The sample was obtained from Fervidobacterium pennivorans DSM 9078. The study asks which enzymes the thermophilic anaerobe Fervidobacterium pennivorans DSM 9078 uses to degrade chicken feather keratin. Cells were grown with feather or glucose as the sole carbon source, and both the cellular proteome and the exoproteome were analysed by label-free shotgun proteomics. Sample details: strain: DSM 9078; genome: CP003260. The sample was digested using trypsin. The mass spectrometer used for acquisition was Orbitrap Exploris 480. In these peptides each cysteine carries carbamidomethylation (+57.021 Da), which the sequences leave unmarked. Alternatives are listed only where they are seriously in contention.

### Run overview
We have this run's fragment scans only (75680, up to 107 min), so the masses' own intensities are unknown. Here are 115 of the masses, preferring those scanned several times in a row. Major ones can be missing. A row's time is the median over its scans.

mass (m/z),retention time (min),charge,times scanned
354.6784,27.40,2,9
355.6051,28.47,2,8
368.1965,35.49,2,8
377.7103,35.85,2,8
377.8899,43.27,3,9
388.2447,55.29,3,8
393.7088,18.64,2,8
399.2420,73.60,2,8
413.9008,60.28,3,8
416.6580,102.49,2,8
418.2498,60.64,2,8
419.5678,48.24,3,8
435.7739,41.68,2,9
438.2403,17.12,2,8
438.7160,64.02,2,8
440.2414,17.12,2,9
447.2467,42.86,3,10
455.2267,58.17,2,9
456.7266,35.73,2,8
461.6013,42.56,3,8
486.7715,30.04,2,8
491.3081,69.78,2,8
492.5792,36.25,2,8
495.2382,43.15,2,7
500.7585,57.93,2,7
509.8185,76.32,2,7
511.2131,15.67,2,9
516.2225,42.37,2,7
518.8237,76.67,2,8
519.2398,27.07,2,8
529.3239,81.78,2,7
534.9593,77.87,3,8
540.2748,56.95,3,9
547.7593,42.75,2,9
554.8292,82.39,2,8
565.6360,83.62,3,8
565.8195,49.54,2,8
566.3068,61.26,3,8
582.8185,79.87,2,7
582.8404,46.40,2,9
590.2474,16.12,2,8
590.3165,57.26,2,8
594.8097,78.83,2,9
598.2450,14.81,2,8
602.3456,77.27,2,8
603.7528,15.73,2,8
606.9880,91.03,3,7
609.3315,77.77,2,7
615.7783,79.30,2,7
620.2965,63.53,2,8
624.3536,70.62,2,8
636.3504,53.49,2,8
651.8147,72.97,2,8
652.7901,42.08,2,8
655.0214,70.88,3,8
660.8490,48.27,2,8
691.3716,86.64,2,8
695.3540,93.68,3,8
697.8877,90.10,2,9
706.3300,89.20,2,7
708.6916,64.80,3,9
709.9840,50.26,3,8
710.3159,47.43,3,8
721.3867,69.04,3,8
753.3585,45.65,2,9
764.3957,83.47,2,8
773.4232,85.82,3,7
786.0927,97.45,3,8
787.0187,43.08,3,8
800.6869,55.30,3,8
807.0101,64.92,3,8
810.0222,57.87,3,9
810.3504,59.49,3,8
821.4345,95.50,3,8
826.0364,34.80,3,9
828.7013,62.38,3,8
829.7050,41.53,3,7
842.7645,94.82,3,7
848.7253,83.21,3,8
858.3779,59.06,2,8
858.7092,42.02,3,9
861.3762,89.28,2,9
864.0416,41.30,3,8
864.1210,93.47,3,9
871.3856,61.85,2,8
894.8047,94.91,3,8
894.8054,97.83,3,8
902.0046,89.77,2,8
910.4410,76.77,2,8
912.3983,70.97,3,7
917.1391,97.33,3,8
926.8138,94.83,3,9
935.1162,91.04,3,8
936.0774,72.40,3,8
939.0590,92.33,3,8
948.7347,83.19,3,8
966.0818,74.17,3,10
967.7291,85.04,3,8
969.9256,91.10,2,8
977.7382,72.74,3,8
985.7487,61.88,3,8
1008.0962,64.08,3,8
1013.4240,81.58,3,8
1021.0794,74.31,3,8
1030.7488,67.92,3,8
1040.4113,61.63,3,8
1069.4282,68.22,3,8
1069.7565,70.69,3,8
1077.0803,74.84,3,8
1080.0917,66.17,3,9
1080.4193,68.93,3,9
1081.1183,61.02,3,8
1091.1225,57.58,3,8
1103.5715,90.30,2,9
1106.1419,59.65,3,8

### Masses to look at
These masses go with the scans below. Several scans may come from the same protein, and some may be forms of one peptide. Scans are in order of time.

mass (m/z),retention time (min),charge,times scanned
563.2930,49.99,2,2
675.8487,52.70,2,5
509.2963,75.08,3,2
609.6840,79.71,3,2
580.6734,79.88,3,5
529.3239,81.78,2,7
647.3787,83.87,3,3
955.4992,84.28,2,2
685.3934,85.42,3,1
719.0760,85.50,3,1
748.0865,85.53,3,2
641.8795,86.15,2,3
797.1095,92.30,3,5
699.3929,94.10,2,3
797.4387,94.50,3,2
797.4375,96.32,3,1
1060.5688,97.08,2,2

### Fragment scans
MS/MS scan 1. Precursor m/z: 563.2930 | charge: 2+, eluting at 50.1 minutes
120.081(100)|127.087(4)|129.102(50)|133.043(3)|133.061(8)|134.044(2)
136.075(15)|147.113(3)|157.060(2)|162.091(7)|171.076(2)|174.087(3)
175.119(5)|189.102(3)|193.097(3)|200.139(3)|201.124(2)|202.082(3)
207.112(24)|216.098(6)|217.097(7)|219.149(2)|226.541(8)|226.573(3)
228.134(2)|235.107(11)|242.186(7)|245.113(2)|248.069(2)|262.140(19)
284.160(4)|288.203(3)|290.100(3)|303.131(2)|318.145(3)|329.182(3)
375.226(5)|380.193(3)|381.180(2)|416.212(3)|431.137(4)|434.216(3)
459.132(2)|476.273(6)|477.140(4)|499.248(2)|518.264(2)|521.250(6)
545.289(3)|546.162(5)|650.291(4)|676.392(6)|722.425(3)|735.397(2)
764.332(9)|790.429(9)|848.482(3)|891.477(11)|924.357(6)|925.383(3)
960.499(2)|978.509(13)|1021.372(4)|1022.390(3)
Hits:
1) FSTNLSTLKD: 99%
Protein: Fervidolysin (fls, Q93LQ6)
Peak annotations: 120.08 [imm. F], 134.04 [y1], 200.14 [internal-NL-CO], 201.12 [internal-LS], 207.11 [a2], 216.10 [internal-TN], 217.10 [b2-H2O], 228.13 [internal-NL], 235.11 [b2], 242.19 [internal-LK], 245.11 [y2-NH3], 262.14 [y2], 303.13 [internal-STN], 318.15 [b3-H2O], 329.18 [internal-TNL], 375.23 [y3], 416.21 [internal-STNL], 476.27 [y4], 545.29 [y5-H2O], 676.39 [y6], 790.43 [y7], 891.48 [y8], 960.50 [y9-H2O], 978.51 [y9]

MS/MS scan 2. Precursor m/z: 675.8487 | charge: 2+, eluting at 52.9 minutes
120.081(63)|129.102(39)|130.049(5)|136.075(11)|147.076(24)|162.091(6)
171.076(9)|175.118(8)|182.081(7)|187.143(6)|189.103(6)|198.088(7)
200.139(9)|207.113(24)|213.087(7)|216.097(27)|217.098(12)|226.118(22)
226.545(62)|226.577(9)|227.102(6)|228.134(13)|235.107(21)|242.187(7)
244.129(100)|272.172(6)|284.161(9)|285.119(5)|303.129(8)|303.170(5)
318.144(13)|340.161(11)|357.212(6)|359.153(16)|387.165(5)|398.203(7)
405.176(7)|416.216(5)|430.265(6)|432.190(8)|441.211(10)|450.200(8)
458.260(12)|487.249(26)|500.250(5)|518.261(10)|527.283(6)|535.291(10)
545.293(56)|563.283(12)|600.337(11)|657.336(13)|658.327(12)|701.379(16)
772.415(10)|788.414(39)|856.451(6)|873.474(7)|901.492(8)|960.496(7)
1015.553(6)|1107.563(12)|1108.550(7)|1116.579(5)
Against scan 1, this peptide measures about 225.11 Da heavier. Shared peaks include scan 1's b2. Shifted by that mass: that scan's y1 to 359.15 (y3 here), y2 to 487.25 (y4 here), y3 to 600.34 (y5 here), y4 to 701.38 (y6 here), y6 to 901.49 (y8 here).
Hits:
1) FSTNLSTLKDPQ: 99%
Protein: Fervidolysin (fls, Q93LQ6)
Peak annotations: 120.08 [imm. F], 130.05 [y1-NH3], 147.08 [y1], 198.09 [internal-TN-H2O], 200.14 [internal-NL-CO], 207.11 [a2], 213.09 [internal-DP], 216.10 [internal-TN], 217.10 [b2-H2O], 226.12 [y2-H2O], 227.10 [y2-NH3], 228.13 [internal-NL], 235.11 [b2], 242.19 [internal-LK], 244.13 [y2], 285.12 [internal-STN-H2O], 303.13 [internal-STN], 318.14 [b3-H2O], 357.21 [internal-LKD], 359.15 [y3], 416.22 [internal-STNL], 430.27 [internal-STLK], 432.19 [b4-H2O], 450.20 [b4], 458.26 [internal-TLKD], 487.25 [y4], 545.29 [b10-H2O 2+], 563.28 [b5], 600.34 [y5], 701.38 [y6], 788.41 [y7], 901.49 [y8], 1015.55 [y9], 1107.56 [b10], 1116.58 [y10]

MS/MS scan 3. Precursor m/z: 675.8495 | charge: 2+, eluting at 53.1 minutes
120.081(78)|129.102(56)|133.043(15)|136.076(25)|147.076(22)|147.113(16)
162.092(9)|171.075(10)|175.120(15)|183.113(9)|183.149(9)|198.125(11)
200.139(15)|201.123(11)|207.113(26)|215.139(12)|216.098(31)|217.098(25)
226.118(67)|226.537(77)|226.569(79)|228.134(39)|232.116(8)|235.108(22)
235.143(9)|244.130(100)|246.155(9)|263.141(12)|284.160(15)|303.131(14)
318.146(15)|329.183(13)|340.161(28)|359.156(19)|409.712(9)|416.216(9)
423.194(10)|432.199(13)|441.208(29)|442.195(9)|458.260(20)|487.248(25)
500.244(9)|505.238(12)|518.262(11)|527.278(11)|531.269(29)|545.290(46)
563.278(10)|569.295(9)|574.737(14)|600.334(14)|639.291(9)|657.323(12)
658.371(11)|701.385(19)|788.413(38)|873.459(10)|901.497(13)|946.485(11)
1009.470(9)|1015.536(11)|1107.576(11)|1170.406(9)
Same precursor as scan 2 and at about the same time. Recurring here: that scan's y2, y3, y4, y5, y6, y7, y8 and y9.
Hits:
1) FSTNLSTLKDPQ: 99%
Protein: Fervidolysin (fls, Q93LQ6)
Peak annotations: 120.08 [imm. F], 147.08 [y1], 207.11 [a2], 217.10 [b2-H2O], 226.12 [y2-H2O], 235.11 [b2], 244.13 [y2], 303.13 [internal-STN], 318.15 [b3-H2O], 329.18 [internal-TNL], 359.16 [y3], 416.22 [internal-STNL], 458.26 [internal-TLKD], 487.25 [y4], 545.29 [b10-H2O 2+], 563.28 [b5], 600.33 [y5], 701.39 [y6], 788.41 [y7], 901.50 [y8], 1015.54 [y9], 1107.58 [b10]

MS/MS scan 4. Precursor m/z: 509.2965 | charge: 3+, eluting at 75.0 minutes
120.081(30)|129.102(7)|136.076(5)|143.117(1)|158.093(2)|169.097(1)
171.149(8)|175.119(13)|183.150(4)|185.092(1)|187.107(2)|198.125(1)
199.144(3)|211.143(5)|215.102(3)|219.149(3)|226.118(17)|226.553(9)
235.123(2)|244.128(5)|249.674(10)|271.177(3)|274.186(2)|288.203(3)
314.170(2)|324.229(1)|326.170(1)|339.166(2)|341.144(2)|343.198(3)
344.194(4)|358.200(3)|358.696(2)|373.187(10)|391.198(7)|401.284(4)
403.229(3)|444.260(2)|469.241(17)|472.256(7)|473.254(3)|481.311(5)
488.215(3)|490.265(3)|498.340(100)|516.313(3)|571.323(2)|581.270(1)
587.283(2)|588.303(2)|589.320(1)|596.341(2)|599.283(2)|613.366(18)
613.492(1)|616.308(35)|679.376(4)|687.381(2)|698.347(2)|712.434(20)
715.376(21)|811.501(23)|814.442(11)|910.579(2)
Hits:
1) KDPQFVVVDPLLR: 99%
Protein: Fervidolysin (fls, Q93LQ6)
Peak annotations: 120.08 [imm. F], 158.09 [y1-NH3], 171.15 [internal-VV-CO], 175.12 [y1], 183.15 [internal-PL-CO], 187.11 [internal-VD-CO], 199.14 [internal-VV], 211.14 [internal-PL], 215.10 [internal-VD], 226.12 [b2-H2O], 235.12 [b4 2+], 244.13 [b2], 249.67 [y4 2+], 271.18 [y2-NH3], 288.20 [y2], 314.17 [internal-VVD], 324.23 [internal-PLL], 326.17 [internal-DPL], 341.14 [internal-DPQ], 373.19 [internal-PQF], 401.28 [y3], 469.24 [b4], 472.26 [internal-PQFV], 481.31 [y4-NH3], 488.22 [internal-DPQF], 498.34 [y4], 571.32 [internal-PQFVV], 596.34 [y5-NH3], 599.28 [b5-NH3], 613.37 [y5], 616.31 [b5], 687.38 [a6], 698.35 [b6-NH3], 712.43 [y6], 715.38 [b6], 811.50 [y7], 814.44 [b7], 910.58 [y8]

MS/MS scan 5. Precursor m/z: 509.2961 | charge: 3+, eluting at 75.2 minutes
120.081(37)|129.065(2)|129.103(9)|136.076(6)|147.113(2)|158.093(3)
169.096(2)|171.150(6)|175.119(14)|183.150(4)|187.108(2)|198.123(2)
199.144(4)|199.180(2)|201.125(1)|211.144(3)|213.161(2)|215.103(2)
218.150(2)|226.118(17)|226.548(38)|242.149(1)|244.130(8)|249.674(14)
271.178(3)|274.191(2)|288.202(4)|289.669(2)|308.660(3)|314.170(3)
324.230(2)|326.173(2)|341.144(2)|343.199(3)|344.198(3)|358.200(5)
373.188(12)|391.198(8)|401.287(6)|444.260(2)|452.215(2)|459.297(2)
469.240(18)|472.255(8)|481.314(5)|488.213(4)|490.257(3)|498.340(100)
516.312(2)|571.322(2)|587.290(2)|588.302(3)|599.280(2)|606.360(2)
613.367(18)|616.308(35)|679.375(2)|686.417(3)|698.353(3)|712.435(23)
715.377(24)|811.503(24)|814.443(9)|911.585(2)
Same precursor as scan 4 and at about the same time. Shared peaks include scan 4's y1, y2, y3, y4, y4 2+, y5, y6 and y7.
Hits:
1) KDPQFVVVDPLLR: 99%
Protein: Fervidolysin (fls, Q93LQ6)
Peak annotations: 120.08 [imm. F], 158.09 [y1-NH3], 171.15 [internal-VV-CO], 175.12 [y1], 183.15 [internal-PL-CO], 187.11 [internal-VD-CO], 199.14 [internal-VV], 211.14 [internal-PL], 215.10 [internal-VD], 226.12 [b2-H2O], 244.13 [b2], 249.67 [y4 2+], 271.18 [y2-NH3], 288.20 [y2], 308.66 [b5 2+], 314.17 [internal-VVD], 324.23 [internal-PLL], 326.17 [internal-DPL], 341.14 [internal-DPQ], 373.19 [internal-PQF], 401.29 [y3], 452.22 [b4-NH3], 469.24 [b4], 472.26 [internal-PQFV], 481.31 [y4-NH3], 488.21 [internal-DPQF], 498.34 [y4], 571.32 [internal-PQFVV], 599.28 [b5-NH3], 613.37 [y5], 616.31 [b5], 698.35 [b6-NH3], 712.44 [y6], 715.38 [b6], 811.50 [y7], 814.44 [b7]

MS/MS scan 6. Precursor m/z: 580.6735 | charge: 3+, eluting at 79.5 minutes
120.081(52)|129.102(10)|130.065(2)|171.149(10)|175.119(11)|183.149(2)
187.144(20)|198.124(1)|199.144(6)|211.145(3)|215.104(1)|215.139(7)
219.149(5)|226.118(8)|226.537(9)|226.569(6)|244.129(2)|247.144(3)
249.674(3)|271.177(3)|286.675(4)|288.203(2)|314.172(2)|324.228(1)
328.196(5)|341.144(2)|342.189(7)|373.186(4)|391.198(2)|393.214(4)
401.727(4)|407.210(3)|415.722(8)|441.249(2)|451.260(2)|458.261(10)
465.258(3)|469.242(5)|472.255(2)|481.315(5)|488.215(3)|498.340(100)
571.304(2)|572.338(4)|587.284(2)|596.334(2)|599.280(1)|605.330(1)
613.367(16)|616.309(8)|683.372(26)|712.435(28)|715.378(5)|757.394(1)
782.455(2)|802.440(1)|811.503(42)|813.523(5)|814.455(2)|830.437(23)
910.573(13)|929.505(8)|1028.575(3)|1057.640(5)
Compared with scan 4, the neutral mass is about 214.13 Da heavier. Shared peaks include that scan's y1, y2, y4, y4 2+, y5, y6, y7 and y8. Moved by the same mass, divided by the ion's charge: scan 4's b2 to 458.26 (b4 here), b4 to 683.37 (b6 here), b4 2+ to 342.19 (b6 2+ here), b5 to 830.44 (b7 here), b6 to 929.51 (b8 here).
Hits:
1) TLKDPQFVVVDPLLR: 99%
Protein: Fervidolysin (fls, Q93LQ6)
Peak annotations: 120.08 [imm. F], 171.15 [internal-VV-CO], 175.12 [y1], 183.15 [internal-PL-CO], 187.14 [a2], 198.12 [internal-PQ-CO], 199.14 [internal-VV], 211.15 [internal-PL], 215.10 [internal-VD], 215.14 [b2], 219.15 [internal-FV-CO], 226.12 [internal-PQ], 244.13 [internal-KD], 247.14 [internal-FV], 249.67 [y4 2+], 271.18 [y2-NH3], 288.20 [y2], 314.17 [internal-VVD], 324.23 [internal-PLL], 341.14 [internal-DPQ], 342.19 [b6 2+], 373.19 [internal-PQF], 407.21 [b7-NH3 2+], 415.72 [b7 2+], 458.26 [b4], 465.26 [b8 2+], 469.24 [internal-KDPQ], 472.26 [internal-PQFV], 481.32 [y4-NH3], 488.22 [internal-DPQF], 498.34 [y4], 596.33 [y5-NH3], 613.37 [y5], 683.37 [b6], 712.44 [y6], 802.44 [a7], 811.50 [y7], 830.44 [b7], 910.57 [y8], 929.51 [b8], 1028.58 [b9], 1057.64 [y9]

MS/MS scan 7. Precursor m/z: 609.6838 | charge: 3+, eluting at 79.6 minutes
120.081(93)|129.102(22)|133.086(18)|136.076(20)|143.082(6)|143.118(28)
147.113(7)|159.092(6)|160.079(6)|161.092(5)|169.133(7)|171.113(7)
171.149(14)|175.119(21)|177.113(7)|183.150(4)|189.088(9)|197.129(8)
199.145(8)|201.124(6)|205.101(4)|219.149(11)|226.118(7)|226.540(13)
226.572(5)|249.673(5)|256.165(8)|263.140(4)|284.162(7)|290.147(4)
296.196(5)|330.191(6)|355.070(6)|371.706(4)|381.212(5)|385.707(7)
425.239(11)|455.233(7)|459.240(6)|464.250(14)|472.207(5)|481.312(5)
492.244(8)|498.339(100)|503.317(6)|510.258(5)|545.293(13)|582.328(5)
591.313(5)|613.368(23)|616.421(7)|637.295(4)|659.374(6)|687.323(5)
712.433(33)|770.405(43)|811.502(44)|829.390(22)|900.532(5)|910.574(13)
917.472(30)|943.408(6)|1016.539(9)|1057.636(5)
Compared with scan 6, this peptide measures about 87.03 Da heavier. The peaks in common include scan 6's y1, y4, y4 2+, y5, y6, y7, y8 and y9. Moved by the same mass, divided by the ion's charge: scan 6's b4 to 545.29 (b5 here), b6 to 770.41 (b7 here), b6 2+ to 385.71 (b7 2+ here), b7 to 917.47 (b8 here), b7 2+ to 459.24 (b8 2+ here).
Hits:
1) STLKDPQFVVVDPLLR: 99%
Protein: Fervidolysin (fls, Q93LQ6)
Peak annotations: 120.08 [imm. F], 161.09 [a2], 171.15 [internal-VV-CO], 175.12 [y1], 189.09 [b2], 199.15 [internal-VV], 226.12 [internal-PQ], 249.67 [y4 2+], 284.16 [b3-H2O], 385.71 [b7 2+], 425.24 [internal-VDPL], 459.24 [b8 2+], 481.31 [y4-NH3], 498.34 [y4], 545.29 [b5], 613.37 [y5], 712.43 [y6], 770.41 [b7], 811.50 [y7], 910.57 [y8], 917.47 [b8], 1016.54 [b9], 1057.64 [y9]

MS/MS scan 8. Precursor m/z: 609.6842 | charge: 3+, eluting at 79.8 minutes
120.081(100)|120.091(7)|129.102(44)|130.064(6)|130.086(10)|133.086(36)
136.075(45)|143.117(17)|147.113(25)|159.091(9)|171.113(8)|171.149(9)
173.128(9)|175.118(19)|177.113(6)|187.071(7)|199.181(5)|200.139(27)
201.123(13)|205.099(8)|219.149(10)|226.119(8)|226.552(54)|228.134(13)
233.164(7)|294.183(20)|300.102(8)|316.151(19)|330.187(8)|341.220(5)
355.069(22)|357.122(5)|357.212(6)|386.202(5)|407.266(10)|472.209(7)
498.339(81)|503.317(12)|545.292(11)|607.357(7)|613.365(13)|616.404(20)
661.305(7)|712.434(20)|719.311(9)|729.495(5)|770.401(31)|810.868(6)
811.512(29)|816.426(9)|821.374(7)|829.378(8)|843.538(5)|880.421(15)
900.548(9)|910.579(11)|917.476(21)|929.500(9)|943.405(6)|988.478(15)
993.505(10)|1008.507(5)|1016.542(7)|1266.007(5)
Same precursor as scan 7 and at about the same time. The peaks in common include that scan's b8, b9, y1, y4, y5, y6, y7 and y8.
Hits:
1) STLKDPQFVVVDPLLR: 98%
Protein: Fervidolysin (fls, Q93LQ6)
Peak annotations: 120.08 [imm. F], 175.12 [y1], 357.21 [internal-LKD], 498.34 [y4], 545.29 [b5], 613.37 [y5], 712.43 [y6], 770.40 [b7], 811.51 [y7], 910.58 [y8], 917.48 [b8], 1016.54 [b9]

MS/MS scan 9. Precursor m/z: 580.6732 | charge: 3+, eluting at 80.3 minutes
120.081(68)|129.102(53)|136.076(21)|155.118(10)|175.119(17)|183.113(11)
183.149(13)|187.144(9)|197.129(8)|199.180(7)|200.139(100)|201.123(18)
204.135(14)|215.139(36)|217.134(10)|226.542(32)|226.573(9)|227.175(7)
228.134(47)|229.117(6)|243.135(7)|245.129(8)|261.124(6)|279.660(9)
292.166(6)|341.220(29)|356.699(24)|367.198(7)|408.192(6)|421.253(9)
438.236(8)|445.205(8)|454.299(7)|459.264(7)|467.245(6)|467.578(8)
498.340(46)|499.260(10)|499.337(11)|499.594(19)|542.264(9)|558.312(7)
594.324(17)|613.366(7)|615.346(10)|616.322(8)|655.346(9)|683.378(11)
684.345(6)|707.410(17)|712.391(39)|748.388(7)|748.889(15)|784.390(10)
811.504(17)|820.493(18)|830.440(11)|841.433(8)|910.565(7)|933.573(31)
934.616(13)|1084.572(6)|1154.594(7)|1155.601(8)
Same precursor as scan 6. Shared peaks include that scan's b2, b6, b7, y1, y4, y5, y7 and y8.
Hits:
1) TLKDPQFVVVDPLLR: 99%
Protein: Fervidolysin (fls, Q93LQ6)
Peak annotations: 120.08 [imm. F], 175.12 [y1], 187.14 [a2], 197.13 [b2-H2O], 215.14 [b2], 498.34 [y4], 613.37 [y5], 683.38 [b6], 811.50 [y7], 830.44 [b7], 910.57 [y8]

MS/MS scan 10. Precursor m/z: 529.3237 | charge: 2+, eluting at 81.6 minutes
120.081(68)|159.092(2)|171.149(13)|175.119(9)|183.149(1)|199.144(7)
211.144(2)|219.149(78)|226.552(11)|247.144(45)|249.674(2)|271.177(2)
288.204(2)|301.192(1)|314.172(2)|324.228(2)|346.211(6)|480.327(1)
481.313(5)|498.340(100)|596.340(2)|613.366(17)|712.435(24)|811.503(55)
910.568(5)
Against scan 5, the neutral mass is about 468.23 Da lighter. Recurring here: scan 5's y1, y2, y4, y4 2+, y5, y6 and y7. Moved by the same mass: scan 5's b6 to 247.14 (b2 here), b7 to 346.21 (b3 here).
Hits:
1) FVVVDPLLR: 99%
Protein: Fervidolysin (fls, Q93LQ6)
Peak annotations: 120.08 [imm. F], 171.15 [internal-VV-CO], 175.12 [y1], 183.15 [internal-PL-CO], 199.14 [internal-VV], 211.14 [internal-PL], 219.15 [a2], 247.14 [b2], 249.67 [y4 2+], 271.18 [y2-NH3], 288.20 [y2], 314.17 [internal-VVD], 324.23 [internal-PLL], 346.21 [b3], 480.33 [y4-H2O], 481.31 [y4-NH3], 498.34 [y4], 596.34 [y5-NH3], 613.37 [y5], 712.44 [y6], 811.50 [y7], 910.57 [y8]

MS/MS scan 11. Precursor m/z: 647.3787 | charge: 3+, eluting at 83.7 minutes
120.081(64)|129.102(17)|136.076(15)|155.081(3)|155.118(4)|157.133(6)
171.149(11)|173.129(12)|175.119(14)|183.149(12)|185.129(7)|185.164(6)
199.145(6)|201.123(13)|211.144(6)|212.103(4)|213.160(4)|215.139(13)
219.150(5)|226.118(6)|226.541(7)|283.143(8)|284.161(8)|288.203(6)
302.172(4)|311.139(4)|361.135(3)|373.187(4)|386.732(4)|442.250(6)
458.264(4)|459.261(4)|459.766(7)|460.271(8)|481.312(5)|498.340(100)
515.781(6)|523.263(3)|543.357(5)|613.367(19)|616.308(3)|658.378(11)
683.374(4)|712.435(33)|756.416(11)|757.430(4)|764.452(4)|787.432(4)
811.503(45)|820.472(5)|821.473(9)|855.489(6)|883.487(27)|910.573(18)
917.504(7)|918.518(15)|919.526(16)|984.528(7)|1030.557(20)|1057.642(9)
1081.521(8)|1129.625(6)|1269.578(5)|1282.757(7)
Against scan 8, the neutral mass is about 113.08 Da heavier. The peaks in common include scan 8's y1, y4, y5, y6, y7 and y8. Shifted by that mass: scan 8's b5 to 658.38 (b6 here), b7 to 883.49 (b8 here), b8 to 1030.56 (b9 here), b9 to 1129.63 (b10 here).
Hits:
1) LSTLKDPQFVVVDPLLR: 99%
Protein: Fervidolysin (fls, Q93LQ6)
Peak annotations: 120.08 [imm. F], 171.15 [internal-VV-CO], 173.13 [a2], 175.12 [y1], 183.15 [internal-PL-CO], 199.15 [internal-VV], 201.12 [b2], 211.14 [internal-PL], 215.14 [internal-TL], 226.12 [internal-PQ], 284.16 [b3-H2O], 288.20 [y2], 302.17 [b3], 373.19 [internal-PQF], 442.25 [b8 2+], 458.26 [internal-TLKD], 481.31 [y4-NH3], 498.34 [y4], 515.78 [b9 2+], 613.37 [y5], 658.38 [b6], 712.44 [y6], 811.50 [y7], 855.49 [a8], 883.49 [b8], 910.57 [y8], 1030.56 [b9], 1057.64 [y9], 1129.63 [b10], 1282.76 [y11]

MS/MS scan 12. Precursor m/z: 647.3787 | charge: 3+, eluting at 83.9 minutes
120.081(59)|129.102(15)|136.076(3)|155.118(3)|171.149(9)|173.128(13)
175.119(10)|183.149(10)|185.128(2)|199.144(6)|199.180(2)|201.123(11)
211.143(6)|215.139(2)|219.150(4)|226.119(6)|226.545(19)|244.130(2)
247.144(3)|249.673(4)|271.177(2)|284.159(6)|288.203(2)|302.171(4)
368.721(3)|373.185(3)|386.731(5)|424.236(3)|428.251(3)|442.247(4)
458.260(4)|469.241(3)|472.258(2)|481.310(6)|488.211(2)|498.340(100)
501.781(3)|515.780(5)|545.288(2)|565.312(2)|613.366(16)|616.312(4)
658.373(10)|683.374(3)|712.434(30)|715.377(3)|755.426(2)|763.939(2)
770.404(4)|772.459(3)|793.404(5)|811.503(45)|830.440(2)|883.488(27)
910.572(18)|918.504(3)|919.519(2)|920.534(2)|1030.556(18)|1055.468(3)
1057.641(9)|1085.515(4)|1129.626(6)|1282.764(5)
The same precursor as scan 11 and at about the same time. Shared peaks include scan 11's y1, y2, y4, y5, y6, y7, y8 and y9.
Hits:
1) LSTLKDPQFVVVDPLLR: 99%
Protein: Fervidolysin (fls, Q93LQ6)
Peak annotations: 120.08 [imm. F], 171.15 [internal-VV-CO], 173.13 [a2], 175.12 [y1], 183.15 [internal-PL-CO], 199.14 [internal-VV], 201.12 [b2], 211.14 [internal-PL], 215.14 [internal-TL], 219.15 [internal-FV-CO], 226.12 [internal-PQ], 244.13 [internal-KD], 247.14 [internal-FV], 249.67 [y4 2+], 271.18 [y2-NH3], 284.16 [b3-H2O], 288.20 [y2], 302.17 [b3], 373.19 [internal-PQF], 442.25 [b8 2+], 458.26 [internal-TLKD], 469.24 [internal-KDPQ], 472.26 [internal-PQFV], 481.31 [y4-NH3], 488.21 [internal-DPQF], 498.34 [y4], 515.78 [b9 2+], 565.31 [b10 2+], 613.37 [y5], 658.37 [b6], 712.43 [y6], 755.43 [b7], 811.50 [y7], 883.49 [b8], 910.57 [y8], 1030.56 [b9], 1057.64 [y9], 1129.63 [b10]

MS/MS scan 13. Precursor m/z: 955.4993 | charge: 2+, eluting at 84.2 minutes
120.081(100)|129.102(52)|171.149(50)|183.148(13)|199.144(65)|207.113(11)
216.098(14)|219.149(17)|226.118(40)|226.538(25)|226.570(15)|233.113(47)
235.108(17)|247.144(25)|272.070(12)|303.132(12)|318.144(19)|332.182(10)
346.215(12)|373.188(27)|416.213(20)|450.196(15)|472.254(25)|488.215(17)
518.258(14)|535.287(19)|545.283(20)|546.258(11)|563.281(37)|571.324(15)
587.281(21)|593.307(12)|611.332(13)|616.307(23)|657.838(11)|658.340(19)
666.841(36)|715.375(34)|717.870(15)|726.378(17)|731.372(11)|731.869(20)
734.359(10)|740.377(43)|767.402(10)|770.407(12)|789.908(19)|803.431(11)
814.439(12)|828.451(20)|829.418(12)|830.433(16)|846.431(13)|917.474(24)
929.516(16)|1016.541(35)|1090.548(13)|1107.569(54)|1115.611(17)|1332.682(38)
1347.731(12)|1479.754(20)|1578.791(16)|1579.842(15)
Compared with scan 3, this peptide measures about 559.30 Da heavier. Recurring here: scan 3's b2, b5 and b10. Moved by the same mass: scan 3's y2 to 803.43 (y7 here), y7 to 1347.73 (y12 here).
Hits:
1) FSTNLSTLKDPQFVVVD: 99%
Protein: Fervidolysin (fls, Q93LQ6)
Peak annotations: 120.08 [imm. F], 171.15 [internal-VV-CO], 199.14 [internal-VV], 207.11 [a2], 216.10 [internal-TN], 219.15 [internal-FV-CO], 226.12 [internal-PQ], 233.11 [y2], 235.11 [b2], 247.14 [internal-FV], 303.13 [internal-STN], 318.14 [b3-H2O], 332.18 [y3], 346.22 [internal-FVV], 373.19 [internal-PQF], 416.21 [internal-STNL], 450.20 [b4], 472.25 [internal-PQFV], 488.22 [internal-DPQF], 535.29 [a5], 545.28 [b10-H2O 2+], 546.26 [b5-NH3], 563.28 [b5], 571.32 [y10-H2O 2+], 657.84 [b12-H2O 2+], 658.34 [b12-NH3 2+], 666.84 [b12 2+], 731.37 [b13-H2O 2+], 731.87 [b13-NH3 2+], 740.38 [b13 2+], 789.91 [b14 2+], 803.43 [y7], 830.43 [b15-H2O 2+], 846.43 [b8-H2O], 1090.55 [b10-NH3], 1107.57 [b10], 1332.68 [b12], 1347.73 [y12], 1479.75 [b13], 1578.79 [b14]

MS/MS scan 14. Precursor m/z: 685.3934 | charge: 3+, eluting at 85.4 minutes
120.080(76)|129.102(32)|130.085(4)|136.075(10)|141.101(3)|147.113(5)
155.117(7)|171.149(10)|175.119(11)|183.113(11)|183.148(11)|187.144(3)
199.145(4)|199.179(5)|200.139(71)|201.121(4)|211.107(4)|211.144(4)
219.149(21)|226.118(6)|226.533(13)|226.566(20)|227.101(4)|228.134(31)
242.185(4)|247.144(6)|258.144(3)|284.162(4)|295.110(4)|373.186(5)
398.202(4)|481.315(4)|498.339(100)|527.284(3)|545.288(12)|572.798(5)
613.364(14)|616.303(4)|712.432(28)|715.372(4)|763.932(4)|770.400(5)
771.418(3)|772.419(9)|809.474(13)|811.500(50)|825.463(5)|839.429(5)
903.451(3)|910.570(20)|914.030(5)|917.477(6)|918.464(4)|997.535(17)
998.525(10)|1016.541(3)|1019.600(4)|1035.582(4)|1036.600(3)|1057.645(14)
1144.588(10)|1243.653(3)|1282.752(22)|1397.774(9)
Compared with scan 11, this peptide measures about 114.04 Da heavier. Recurring here: scan 11's y1, y4, y5, y6, y7, y8, y9 and y11. Moved by the same mass, divided by the ion's charge: that scan's b6 to 772.42 (b7 here), b8 to 997.54 (b9 here), b9 to 1144.59 (b10 here), b9 2+ to 572.80 (b10 2+ here), b10 to 1243.65 (b11 here).
Hits:
1) NLSTLKDPQFVVVDPLLR: 99%
Protein: Fervidolysin (fls, Q93LQ6)
Peak annotations: 120.08 [imm. F], 171.15 [internal-VV-CO], 175.12 [y1], 183.11 [internal-LS-H2O], 183.15 [internal-PL-CO], 199.15 [internal-VV], 200.14 [a2], 201.12 [internal-LS], 211.11 [b2-NH3], 211.14 [internal-PL], 219.15 [internal-FV-CO], 226.12 [internal-PQ], 228.13 [b2], 242.19 [internal-LK], 247.14 [internal-FV], 373.19 [internal-PQF], 398.20 [b4-H2O], 481.32 [y4-NH3], 498.34 [y4], 572.80 [b10 2+], 613.36 [y5], 712.43 [y6], 770.40 [b14-NH3 2+], 772.42 [b7], 811.50 [y7], 910.57 [y8], 914.03 [y16 2+], 997.54 [b9], 1057.65 [y9], 1144.59 [b10], 1243.65 [b11], 1282.75 [y11], 1397.77 [y12]

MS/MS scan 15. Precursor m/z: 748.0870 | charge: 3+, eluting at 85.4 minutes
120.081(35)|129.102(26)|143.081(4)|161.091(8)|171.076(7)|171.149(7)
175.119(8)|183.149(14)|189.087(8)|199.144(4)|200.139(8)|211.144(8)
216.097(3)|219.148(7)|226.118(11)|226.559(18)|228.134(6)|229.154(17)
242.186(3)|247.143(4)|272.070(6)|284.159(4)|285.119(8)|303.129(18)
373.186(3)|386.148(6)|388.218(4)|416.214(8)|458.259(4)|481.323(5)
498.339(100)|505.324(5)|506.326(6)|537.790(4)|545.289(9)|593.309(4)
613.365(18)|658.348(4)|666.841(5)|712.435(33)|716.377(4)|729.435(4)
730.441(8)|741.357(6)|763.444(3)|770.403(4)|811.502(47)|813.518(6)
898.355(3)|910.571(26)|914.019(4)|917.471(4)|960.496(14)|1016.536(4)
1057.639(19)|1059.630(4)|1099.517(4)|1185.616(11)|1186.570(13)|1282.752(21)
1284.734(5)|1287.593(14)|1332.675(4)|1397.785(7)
Compared with scan 14, this peptide measures about 188.08 Da heavier. The peaks in common include that scan's y5, y6, y7, y8, y9, y11, y12 and y16 2+. Moved by the same mass, divided by the ion's charge: that scan's b2 to 416.21 (b4 here), b7 to 960.50 (b9 here), b9 to 1185.62 (b11 here), b10 to 1332.68 (b12 here), b10 2+ to 666.84 (b12 2+ here).
Hits:
1) STNLSTLKDPQFVVVDPLLR: 99%
Protein: Fervidolysin (fls, Q93LQ6)
Peak annotations: 120.08 [imm. F], 161.09 [a2], 171.08 [b2-H2O], 171.15 [internal-VV-CO], 175.12 [y1], 183.15 [internal-PL-CO], 189.09 [b2], 199.14 [internal-VV], 200.14 [internal-NL-CO], 211.14 [internal-PL], 216.10 [internal-TN], 219.15 [internal-FV-CO], 226.12 [internal-PQ], 228.13 [internal-NL], 242.19 [internal-LK], 247.14 [internal-FV], 285.12 [b3-H2O], 303.13 [b3], 373.19 [internal-PQF], 388.22 [a4], 416.21 [b4], 458.26 [internal-TLKD], 498.34 [y4], 593.31 [b11 2+], 613.37 [y5], 666.84 [b12 2+], 712.44 [y6], 716.38 [b13 2+], 763.44 [y13 2+], 811.50 [y7], 910.57 [y8], 914.02 [y16 2+], 960.50 [b9], 1057.64 [y9], 1185.62 [b11], 1282.75 [y11], 1332.68 [b12], 1397.79 [y12]

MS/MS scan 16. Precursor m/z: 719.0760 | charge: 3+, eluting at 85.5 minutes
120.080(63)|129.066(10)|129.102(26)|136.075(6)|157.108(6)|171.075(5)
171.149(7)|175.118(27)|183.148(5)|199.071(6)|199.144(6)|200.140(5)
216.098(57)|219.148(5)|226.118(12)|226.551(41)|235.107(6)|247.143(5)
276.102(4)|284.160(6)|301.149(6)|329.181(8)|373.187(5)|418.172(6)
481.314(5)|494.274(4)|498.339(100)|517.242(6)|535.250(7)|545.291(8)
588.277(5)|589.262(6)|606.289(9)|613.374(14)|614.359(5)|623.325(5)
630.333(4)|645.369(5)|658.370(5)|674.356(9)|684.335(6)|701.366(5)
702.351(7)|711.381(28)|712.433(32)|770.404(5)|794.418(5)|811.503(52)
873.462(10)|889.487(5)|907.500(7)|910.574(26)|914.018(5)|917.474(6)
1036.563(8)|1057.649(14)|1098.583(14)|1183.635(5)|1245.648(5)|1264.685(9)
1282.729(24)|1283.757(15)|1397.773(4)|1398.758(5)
Against scan 15, the neutral mass is about 87.03 Da lighter. Recurring here: scan 15's y1, y4, y6, y7, y8, y9, y12 and y16 2+. Shifted by that mass: scan 15's b3 to 216.10 (b2 here), b4 to 329.18 (b3 here), b9 to 873.46 (b8 here), b11 to 1098.58 (b10 here), b12 to 1245.65 (b11 here).
Hits:
1) TNLSTLKDPQFVVVDPLLR: 99%
Protein: Fervidolysin (fls, Q93LQ6)
Peak annotations: 120.08 [imm. F], 157.11 [y1-H2O], 171.15 [internal-VV-CO], 175.12 [y1], 199.07 [b2-NH3], 199.14 [internal-VV], 216.10 [b2], 219.15 [internal-FV-CO], 226.12 [internal-PQ], 247.14 [internal-FV], 329.18 [b3], 373.19 [internal-PQF], 481.31 [y4-NH3], 498.34 [y4], 623.33 [b11 2+], 712.43 [y6], 811.50 [y7], 873.46 [b8], 910.57 [y8], 914.02 [y16 2+], 1057.65 [y9], 1098.58 [b10], 1245.65 [b11], 1397.77 [y12]

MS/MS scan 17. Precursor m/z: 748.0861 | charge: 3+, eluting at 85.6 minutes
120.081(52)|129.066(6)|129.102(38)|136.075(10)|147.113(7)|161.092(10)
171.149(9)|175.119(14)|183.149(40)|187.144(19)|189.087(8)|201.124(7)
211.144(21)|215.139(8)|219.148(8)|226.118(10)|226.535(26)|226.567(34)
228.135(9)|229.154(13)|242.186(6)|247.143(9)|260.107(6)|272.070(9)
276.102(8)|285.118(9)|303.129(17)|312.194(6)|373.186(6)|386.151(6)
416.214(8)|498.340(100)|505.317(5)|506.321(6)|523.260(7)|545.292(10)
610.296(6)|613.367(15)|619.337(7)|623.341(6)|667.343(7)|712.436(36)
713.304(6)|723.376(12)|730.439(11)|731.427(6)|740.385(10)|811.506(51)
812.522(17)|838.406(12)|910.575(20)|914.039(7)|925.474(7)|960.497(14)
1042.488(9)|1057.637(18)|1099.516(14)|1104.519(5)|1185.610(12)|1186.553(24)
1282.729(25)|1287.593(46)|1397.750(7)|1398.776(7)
The same precursor as scan 15 and at about the same time. Shared peaks include that scan's b11, y1, y4, y5, y6, y7, y8 and y9.
Hits:
1) STNLSTLKDPQFVVVDPLLR: 99%
Protein: Fervidolysin (fls, Q93LQ6)
Peak annotations: 120.08 [imm. F], 161.09 [a2], 175.12 [y1], 183.15 [internal-PL-CO], 187.14 [internal-TL-CO], 189.09 [b2], 201.12 [internal-LS], 211.14 [internal-PL], 215.14 [internal-TL], 219.15 [internal-FV-CO], 226.12 [internal-PQ], 228.14 [internal-NL], 242.19 [internal-LK], 247.14 [internal-FV], 285.12 [b3-H2O], 303.13 [b3], 373.19 [internal-PQF], 416.21 [b4], 498.34 [y4], 613.37 [y5], 712.44 [y6], 811.51 [y7], 910.58 [y8], 960.50 [b9], 1057.64 [y9], 1185.61 [b11]

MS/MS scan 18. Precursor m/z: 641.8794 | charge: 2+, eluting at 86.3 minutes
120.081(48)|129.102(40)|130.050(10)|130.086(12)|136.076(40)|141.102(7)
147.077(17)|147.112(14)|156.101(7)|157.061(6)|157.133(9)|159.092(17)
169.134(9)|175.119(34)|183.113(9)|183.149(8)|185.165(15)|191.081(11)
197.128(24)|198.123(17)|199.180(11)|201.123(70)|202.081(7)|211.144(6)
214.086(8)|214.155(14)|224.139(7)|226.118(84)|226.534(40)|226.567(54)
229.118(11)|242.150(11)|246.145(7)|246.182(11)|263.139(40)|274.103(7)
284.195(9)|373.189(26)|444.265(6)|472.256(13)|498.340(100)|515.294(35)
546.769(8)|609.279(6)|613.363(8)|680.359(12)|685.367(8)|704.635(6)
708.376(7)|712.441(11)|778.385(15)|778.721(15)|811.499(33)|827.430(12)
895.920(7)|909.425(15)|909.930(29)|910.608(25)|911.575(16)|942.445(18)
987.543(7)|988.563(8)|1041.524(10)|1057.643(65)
Against scan 10, the neutral mass is about 225.11 Da heavier. Recurring here: scan 10's y1, y4, y5, y6 and y7. Moved by the same mass: scan 10's b2 to 472.26 (b4 here).
Hits:
1) PQFVVVDPLLR: 99%
Protein: Fervidolysin (fls, Q93LQ6)
Peak annotations: 120.08 [imm. F], 175.12 [y1], 198.12 [a2], 226.12 [b2], 373.19 [b3], 472.26 [b4], 498.34 [y4], 613.36 [y5], 712.44 [y6], 811.50 [y7], 1057.64 [y9]

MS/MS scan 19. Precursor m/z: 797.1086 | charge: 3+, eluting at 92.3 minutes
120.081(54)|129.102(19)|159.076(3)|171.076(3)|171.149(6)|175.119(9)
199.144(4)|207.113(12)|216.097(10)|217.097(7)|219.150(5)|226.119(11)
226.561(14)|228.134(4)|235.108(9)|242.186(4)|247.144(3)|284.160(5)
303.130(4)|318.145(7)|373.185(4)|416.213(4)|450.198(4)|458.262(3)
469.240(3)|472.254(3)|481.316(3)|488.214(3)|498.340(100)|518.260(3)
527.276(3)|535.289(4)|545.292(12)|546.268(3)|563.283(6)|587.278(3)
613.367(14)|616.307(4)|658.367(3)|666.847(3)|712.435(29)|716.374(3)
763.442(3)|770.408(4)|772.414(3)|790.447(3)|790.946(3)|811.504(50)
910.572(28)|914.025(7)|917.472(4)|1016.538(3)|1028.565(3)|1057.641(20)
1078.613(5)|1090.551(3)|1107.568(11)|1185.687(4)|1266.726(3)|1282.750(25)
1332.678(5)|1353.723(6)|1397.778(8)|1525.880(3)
Compared with scan 15, the neutral mass is about 147.06 Da heavier. Recurring here: scan 15's y6, y7, y8, y9, y11, y12, y13 2+ and y16 2+. Shifted by that mass, divided by the ion's charge: scan 15's b3 to 450.20 (b4 here), b4 to 563.28 (b5 here), b9 to 1107.57 (b10 here), b11 to 1332.68 (b12 here), b11 2+ to 666.85 (b12 2+ here).
Hits:
1) FSTNLSTLKDPQFVVVDPLLR: 99%
Protein: Fervidolysin (fls, Q93LQ6)
Peak annotations: 120.08 [imm. F], 171.15 [internal-VV-CO], 175.12 [y1], 199.14 [internal-VV], 207.11 [a2], 216.10 [internal-TN], 217.10 [b2-H2O], 219.15 [internal-FV-CO], 226.12 [internal-PQ], 228.13 [internal-NL], 235.11 [b2], 242.19 [internal-LK], 247.14 [internal-FV], 303.13 [internal-STN], 318.15 [b3-H2O], 373.19 [internal-PQF], 416.21 [internal-STNL], 450.20 [b4], 458.26 [internal-TLKD], 469.24 [internal-KDPQ], 472.25 [internal-PQFV], 481.32 [y4-NH3], 488.21 [internal-DPQF], 498.34 [y4], 535.29 [a5], 563.28 [b5], 613.37 [y5], 666.85 [b12 2+], 712.44 [y6], 763.44 [y13 2+], 811.50 [y7], 910.57 [y8], 914.03 [y16 2+], 1057.64 [y9], 1090.55 [b10-NH3], 1107.57 [b10], 1282.75 [y11], 1332.68 [b12], 1397.78 [y12], 1525.88 [y13]

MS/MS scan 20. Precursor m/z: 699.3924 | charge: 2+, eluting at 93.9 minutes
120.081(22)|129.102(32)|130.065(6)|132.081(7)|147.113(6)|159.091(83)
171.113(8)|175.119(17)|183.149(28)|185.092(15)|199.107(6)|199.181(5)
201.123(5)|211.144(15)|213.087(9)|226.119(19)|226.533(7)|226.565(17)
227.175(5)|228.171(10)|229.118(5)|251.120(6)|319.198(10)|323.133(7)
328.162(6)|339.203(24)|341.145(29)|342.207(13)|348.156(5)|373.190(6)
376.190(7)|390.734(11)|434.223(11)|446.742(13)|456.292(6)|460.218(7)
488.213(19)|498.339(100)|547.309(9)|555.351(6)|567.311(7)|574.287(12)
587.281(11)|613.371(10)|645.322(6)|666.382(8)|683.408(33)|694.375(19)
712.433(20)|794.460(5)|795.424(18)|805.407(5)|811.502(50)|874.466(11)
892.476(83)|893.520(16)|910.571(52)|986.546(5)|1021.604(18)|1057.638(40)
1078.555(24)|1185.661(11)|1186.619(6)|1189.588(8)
Against scan 18, this peptide measures about 115.03 Da heavier. The peaks in common include that scan's y1, y4, y5, y6, y7 and y9. Moved by the same mass: scan 18's b2 to 341.15 (b3 here), b3 to 488.21 (b4 here), b4 to 587.28 (b5 here).
Hits:
1) DPQFVVVDPLLR: 99%
Protein: Fervidolysin (fls, Q93LQ6)
Peak annotations: 120.08 [imm. F], 175.12 [y1], 185.09 [a2], 213.09 [b2], 323.13 [b3-H2O], 341.15 [b3], 373.19 [internal-PQF], 460.22 [a4], 488.21 [b4], 498.34 [y4], 587.28 [b5], 613.37 [y5], 712.43 [y6], 811.50 [y7], 910.57 [y8], 1057.64 [y9]
Likely interfering peptide: VKIDVQPLQWPTFLDATK (3+), giving 147.11 [y1], 228.17 [b2], 319.20 [y3], 434.22 [y4], 547.31 [y5], 555.35 [b5], 683.41 [b6], 694.38 [y6], 795.42 [y7], 892.48 [y8], 1021.60 [b9], 1078.56 [y9]

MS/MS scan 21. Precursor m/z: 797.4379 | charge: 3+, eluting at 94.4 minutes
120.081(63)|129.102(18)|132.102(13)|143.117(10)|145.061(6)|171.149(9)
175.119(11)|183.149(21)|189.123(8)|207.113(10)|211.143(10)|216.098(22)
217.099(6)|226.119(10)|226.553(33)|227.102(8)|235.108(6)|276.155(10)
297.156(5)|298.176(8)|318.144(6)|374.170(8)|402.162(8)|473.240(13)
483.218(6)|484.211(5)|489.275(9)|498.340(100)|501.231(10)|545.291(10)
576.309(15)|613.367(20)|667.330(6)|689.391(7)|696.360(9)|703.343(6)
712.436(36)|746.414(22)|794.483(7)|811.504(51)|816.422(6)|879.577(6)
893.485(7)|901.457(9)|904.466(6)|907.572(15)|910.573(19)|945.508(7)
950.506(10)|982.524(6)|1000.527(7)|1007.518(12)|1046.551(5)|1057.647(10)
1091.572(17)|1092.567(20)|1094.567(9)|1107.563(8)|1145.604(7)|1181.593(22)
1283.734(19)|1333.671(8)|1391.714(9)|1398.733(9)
Against scan 19, this peptide measures about 0.99 Da heavier. Shared peaks include scan 19's b10, y1, y4, y5, y6, y7, y8 and y9. Shifted by that mass, divided by the ion's charge: scan 19's b12 to 1333.67, b12 2+ to 667.33, y11 to 1283.73.
Hits:
1) FSTNLSTLKDPQ[Deamidated]FVVVDPLLR: 85%
Protein: Fervidolysin (fls, Q93LQ6)
Peak annotations: 120.08 [imm. F], 175.12 [y1], 183.15 [internal-PL-CO], 207.11 [a2], 211.14 [internal-PL], 216.10 [internal-TN], 217.10 [b2-H2O], 227.10 [internal-PQ[Deamidated]], 235.11 [b2], 318.14 [b3-H2O], 374.17 [internal-PQ[Deamidated]F], 473.24 [internal-PQ[Deamidated]FV], 498.34 [y4], 613.37 [y5], 667.33 [b12 2+], 712.44 [y6], 794.48 [y7-NH3], 811.50 [y7], 910.57 [y8], 1057.65 [y9], 1107.56 [b10], 1283.73 [y11], 1333.67 [b12]

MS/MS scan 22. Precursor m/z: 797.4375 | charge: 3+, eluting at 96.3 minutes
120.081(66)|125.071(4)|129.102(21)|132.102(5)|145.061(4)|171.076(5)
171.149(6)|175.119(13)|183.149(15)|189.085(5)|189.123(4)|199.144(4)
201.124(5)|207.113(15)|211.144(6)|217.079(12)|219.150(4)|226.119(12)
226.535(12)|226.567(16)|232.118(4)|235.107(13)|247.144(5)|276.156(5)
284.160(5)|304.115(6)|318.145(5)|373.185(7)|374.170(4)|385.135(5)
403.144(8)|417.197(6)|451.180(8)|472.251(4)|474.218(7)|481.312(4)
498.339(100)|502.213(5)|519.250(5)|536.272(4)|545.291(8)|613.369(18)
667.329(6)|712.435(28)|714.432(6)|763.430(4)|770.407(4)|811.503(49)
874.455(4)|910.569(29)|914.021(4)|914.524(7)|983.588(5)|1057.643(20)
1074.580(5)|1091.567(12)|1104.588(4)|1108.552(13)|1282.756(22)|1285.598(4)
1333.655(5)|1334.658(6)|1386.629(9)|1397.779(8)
The same precursor as scan 21, but 2 min later. A modification may sit on another residue here, which would move the fragments between the two sites. Recurring here: that scan's b12 2+, y1, y4, y5, y6, y7, y8 and y9.
Hits:
1) FSTN[Deamidated]LSTLKDPQFVVVDPLLR: 98%
Protein: Fervidolysin (fls, Q93LQ6)
Peak annotations: 120.08 [imm. F], 171.08 [internal-ST-H2O], 171.15 [internal-VV-CO], 175.12 [y1], 183.15 [internal-PL-CO], 189.09 [internal-ST], 199.14 [internal-VV], 201.12 [internal-LS], 207.11 [a2], 211.14 [internal-PL], 219.15 [internal-FV-CO], 226.12 [internal-PQ], 235.11 [b2], 247.14 [internal-FV], 304.12 [internal-STN[Deamidated]], 318.15 [b3-H2O], 373.19 [internal-PQF], 417.20 [internal-STN[Deamidated]L], 451.18 [b4], 481.31 [y4-NH3], 498.34 [y4], 613.37 [y5], 667.33 [b12 2+], 712.44 [y6], 763.43 [y13 2+], 811.50 [y7], 910.57 [y8], 914.02 [y16 2+], 914.52 [y16 2+ 13C], 1057.64 [y9], 1108.55 [b10], 1282.76 [y11], 1333.66 [b12], 1334.66 [b12 13C], 1397.78 [y12]

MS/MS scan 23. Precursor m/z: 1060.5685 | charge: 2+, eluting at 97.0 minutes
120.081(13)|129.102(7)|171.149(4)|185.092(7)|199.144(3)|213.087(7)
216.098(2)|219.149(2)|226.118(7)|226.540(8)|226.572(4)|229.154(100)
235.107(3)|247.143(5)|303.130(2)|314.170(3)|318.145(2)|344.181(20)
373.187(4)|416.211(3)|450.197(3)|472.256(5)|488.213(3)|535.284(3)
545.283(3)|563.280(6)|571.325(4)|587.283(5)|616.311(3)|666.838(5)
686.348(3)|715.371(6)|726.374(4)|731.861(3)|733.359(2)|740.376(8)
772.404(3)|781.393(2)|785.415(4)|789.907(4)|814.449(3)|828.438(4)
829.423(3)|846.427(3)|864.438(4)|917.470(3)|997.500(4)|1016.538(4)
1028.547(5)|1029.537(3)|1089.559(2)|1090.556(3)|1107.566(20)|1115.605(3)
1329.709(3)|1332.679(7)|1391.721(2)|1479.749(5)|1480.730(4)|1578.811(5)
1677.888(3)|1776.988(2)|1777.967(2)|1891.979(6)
Against scan 13, this peptide measures about 210.14 Da heavier. Recurring here: scan 13's b5, b10, b12, b12 2+, b13, b13 2+, b14 and b14 2+.
Hits:
1) FSTNLSTLKDPQFVVVDPL: 99%
Protein: Fervidolysin (fls, Q93LQ6)
Peak annotations: 120.08 [imm. F], 171.15 [internal-VV-CO], 185.09 [internal-DP-CO], 199.14 [internal-VV], 213.09 [internal-DP], 216.10 [internal-TN], 219.15 [internal-FV-CO], 226.12 [internal-PQ], 229.15 [y2], 235.11 [b2], 247.14 [internal-FV], 303.13 [internal-STN], 314.17 [internal-VVD], 318.15 [b3-H2O], 344.18 [y3], 373.19 [internal-PQF], 416.21 [internal-STNL], 450.20 [b4], 472.26 [internal-PQFV], 488.21 [internal-DPQF], 535.28 [a5], 545.28 [b10-H2O 2+], 563.28 [b5], 571.33 [internal-PQFVV], 666.84 [b12 2+], 731.86 [b13-NH3 2+], 740.38 [b13 2+], 781.39 [b14-NH3 2+], 789.91 [b14 2+], 846.43 [b8-H2O], 864.44 [b8], 1089.56 [b10-H2O], 1090.56 [b10-H2O 13C], 1107.57 [b10], 1332.68 [b12], 1479.75 [b13], 1578.81 [b14], 1677.89 [b15], 1891.98 [b17]

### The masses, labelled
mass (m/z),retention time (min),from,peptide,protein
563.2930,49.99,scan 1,FSTNLSTLKD,fls
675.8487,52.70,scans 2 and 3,FSTNLSTLKDPQ,fls
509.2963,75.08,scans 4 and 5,KDPQFVVVDPLLR,fls
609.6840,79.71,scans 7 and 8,STLKDPQFVVVDPLLR,fls
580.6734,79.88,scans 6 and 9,TLKDPQFVVVDPLLR,fls
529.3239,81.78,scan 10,FVVVDPLLR,fls
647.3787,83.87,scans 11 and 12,LSTLKDPQFVVVDPLLR,fls
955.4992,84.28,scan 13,FSTNLSTLKDPQFVVVD,fls
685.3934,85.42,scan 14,NLSTLKDPQFVVVDPLLR,fls
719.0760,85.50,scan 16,TNLSTLKDPQFVVVDPLLR,fls
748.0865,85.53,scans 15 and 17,STNLSTLKDPQFVVVDPLLR,fls
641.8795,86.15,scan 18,PQFVVVDPLLR,fls
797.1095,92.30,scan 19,FSTNLSTLKDPQFVVVDPLLR,fls
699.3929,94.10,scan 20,DPQFVVVDPLLR,fls
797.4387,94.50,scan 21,FSTNLSTLKDPQ[Deamidated]FVVVDPLLR,fls
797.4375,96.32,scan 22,FSTN[Deamidated]LSTLKDPQFVVVDPLLR,fls
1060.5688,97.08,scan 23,FSTNLSTLKDPQFVVVDPL,fls

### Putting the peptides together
- Scans 1, 2, 3, 4, 5, 6, 7, 8, 9, 10, 11, 12, 13, 14, 15, 16, 17, 18, 19, 20, 21, 22 and 23: 15 peptides of Fervidolysin (fls, Q93LQ6). These scans cover residues 590-610 of its 699 residues.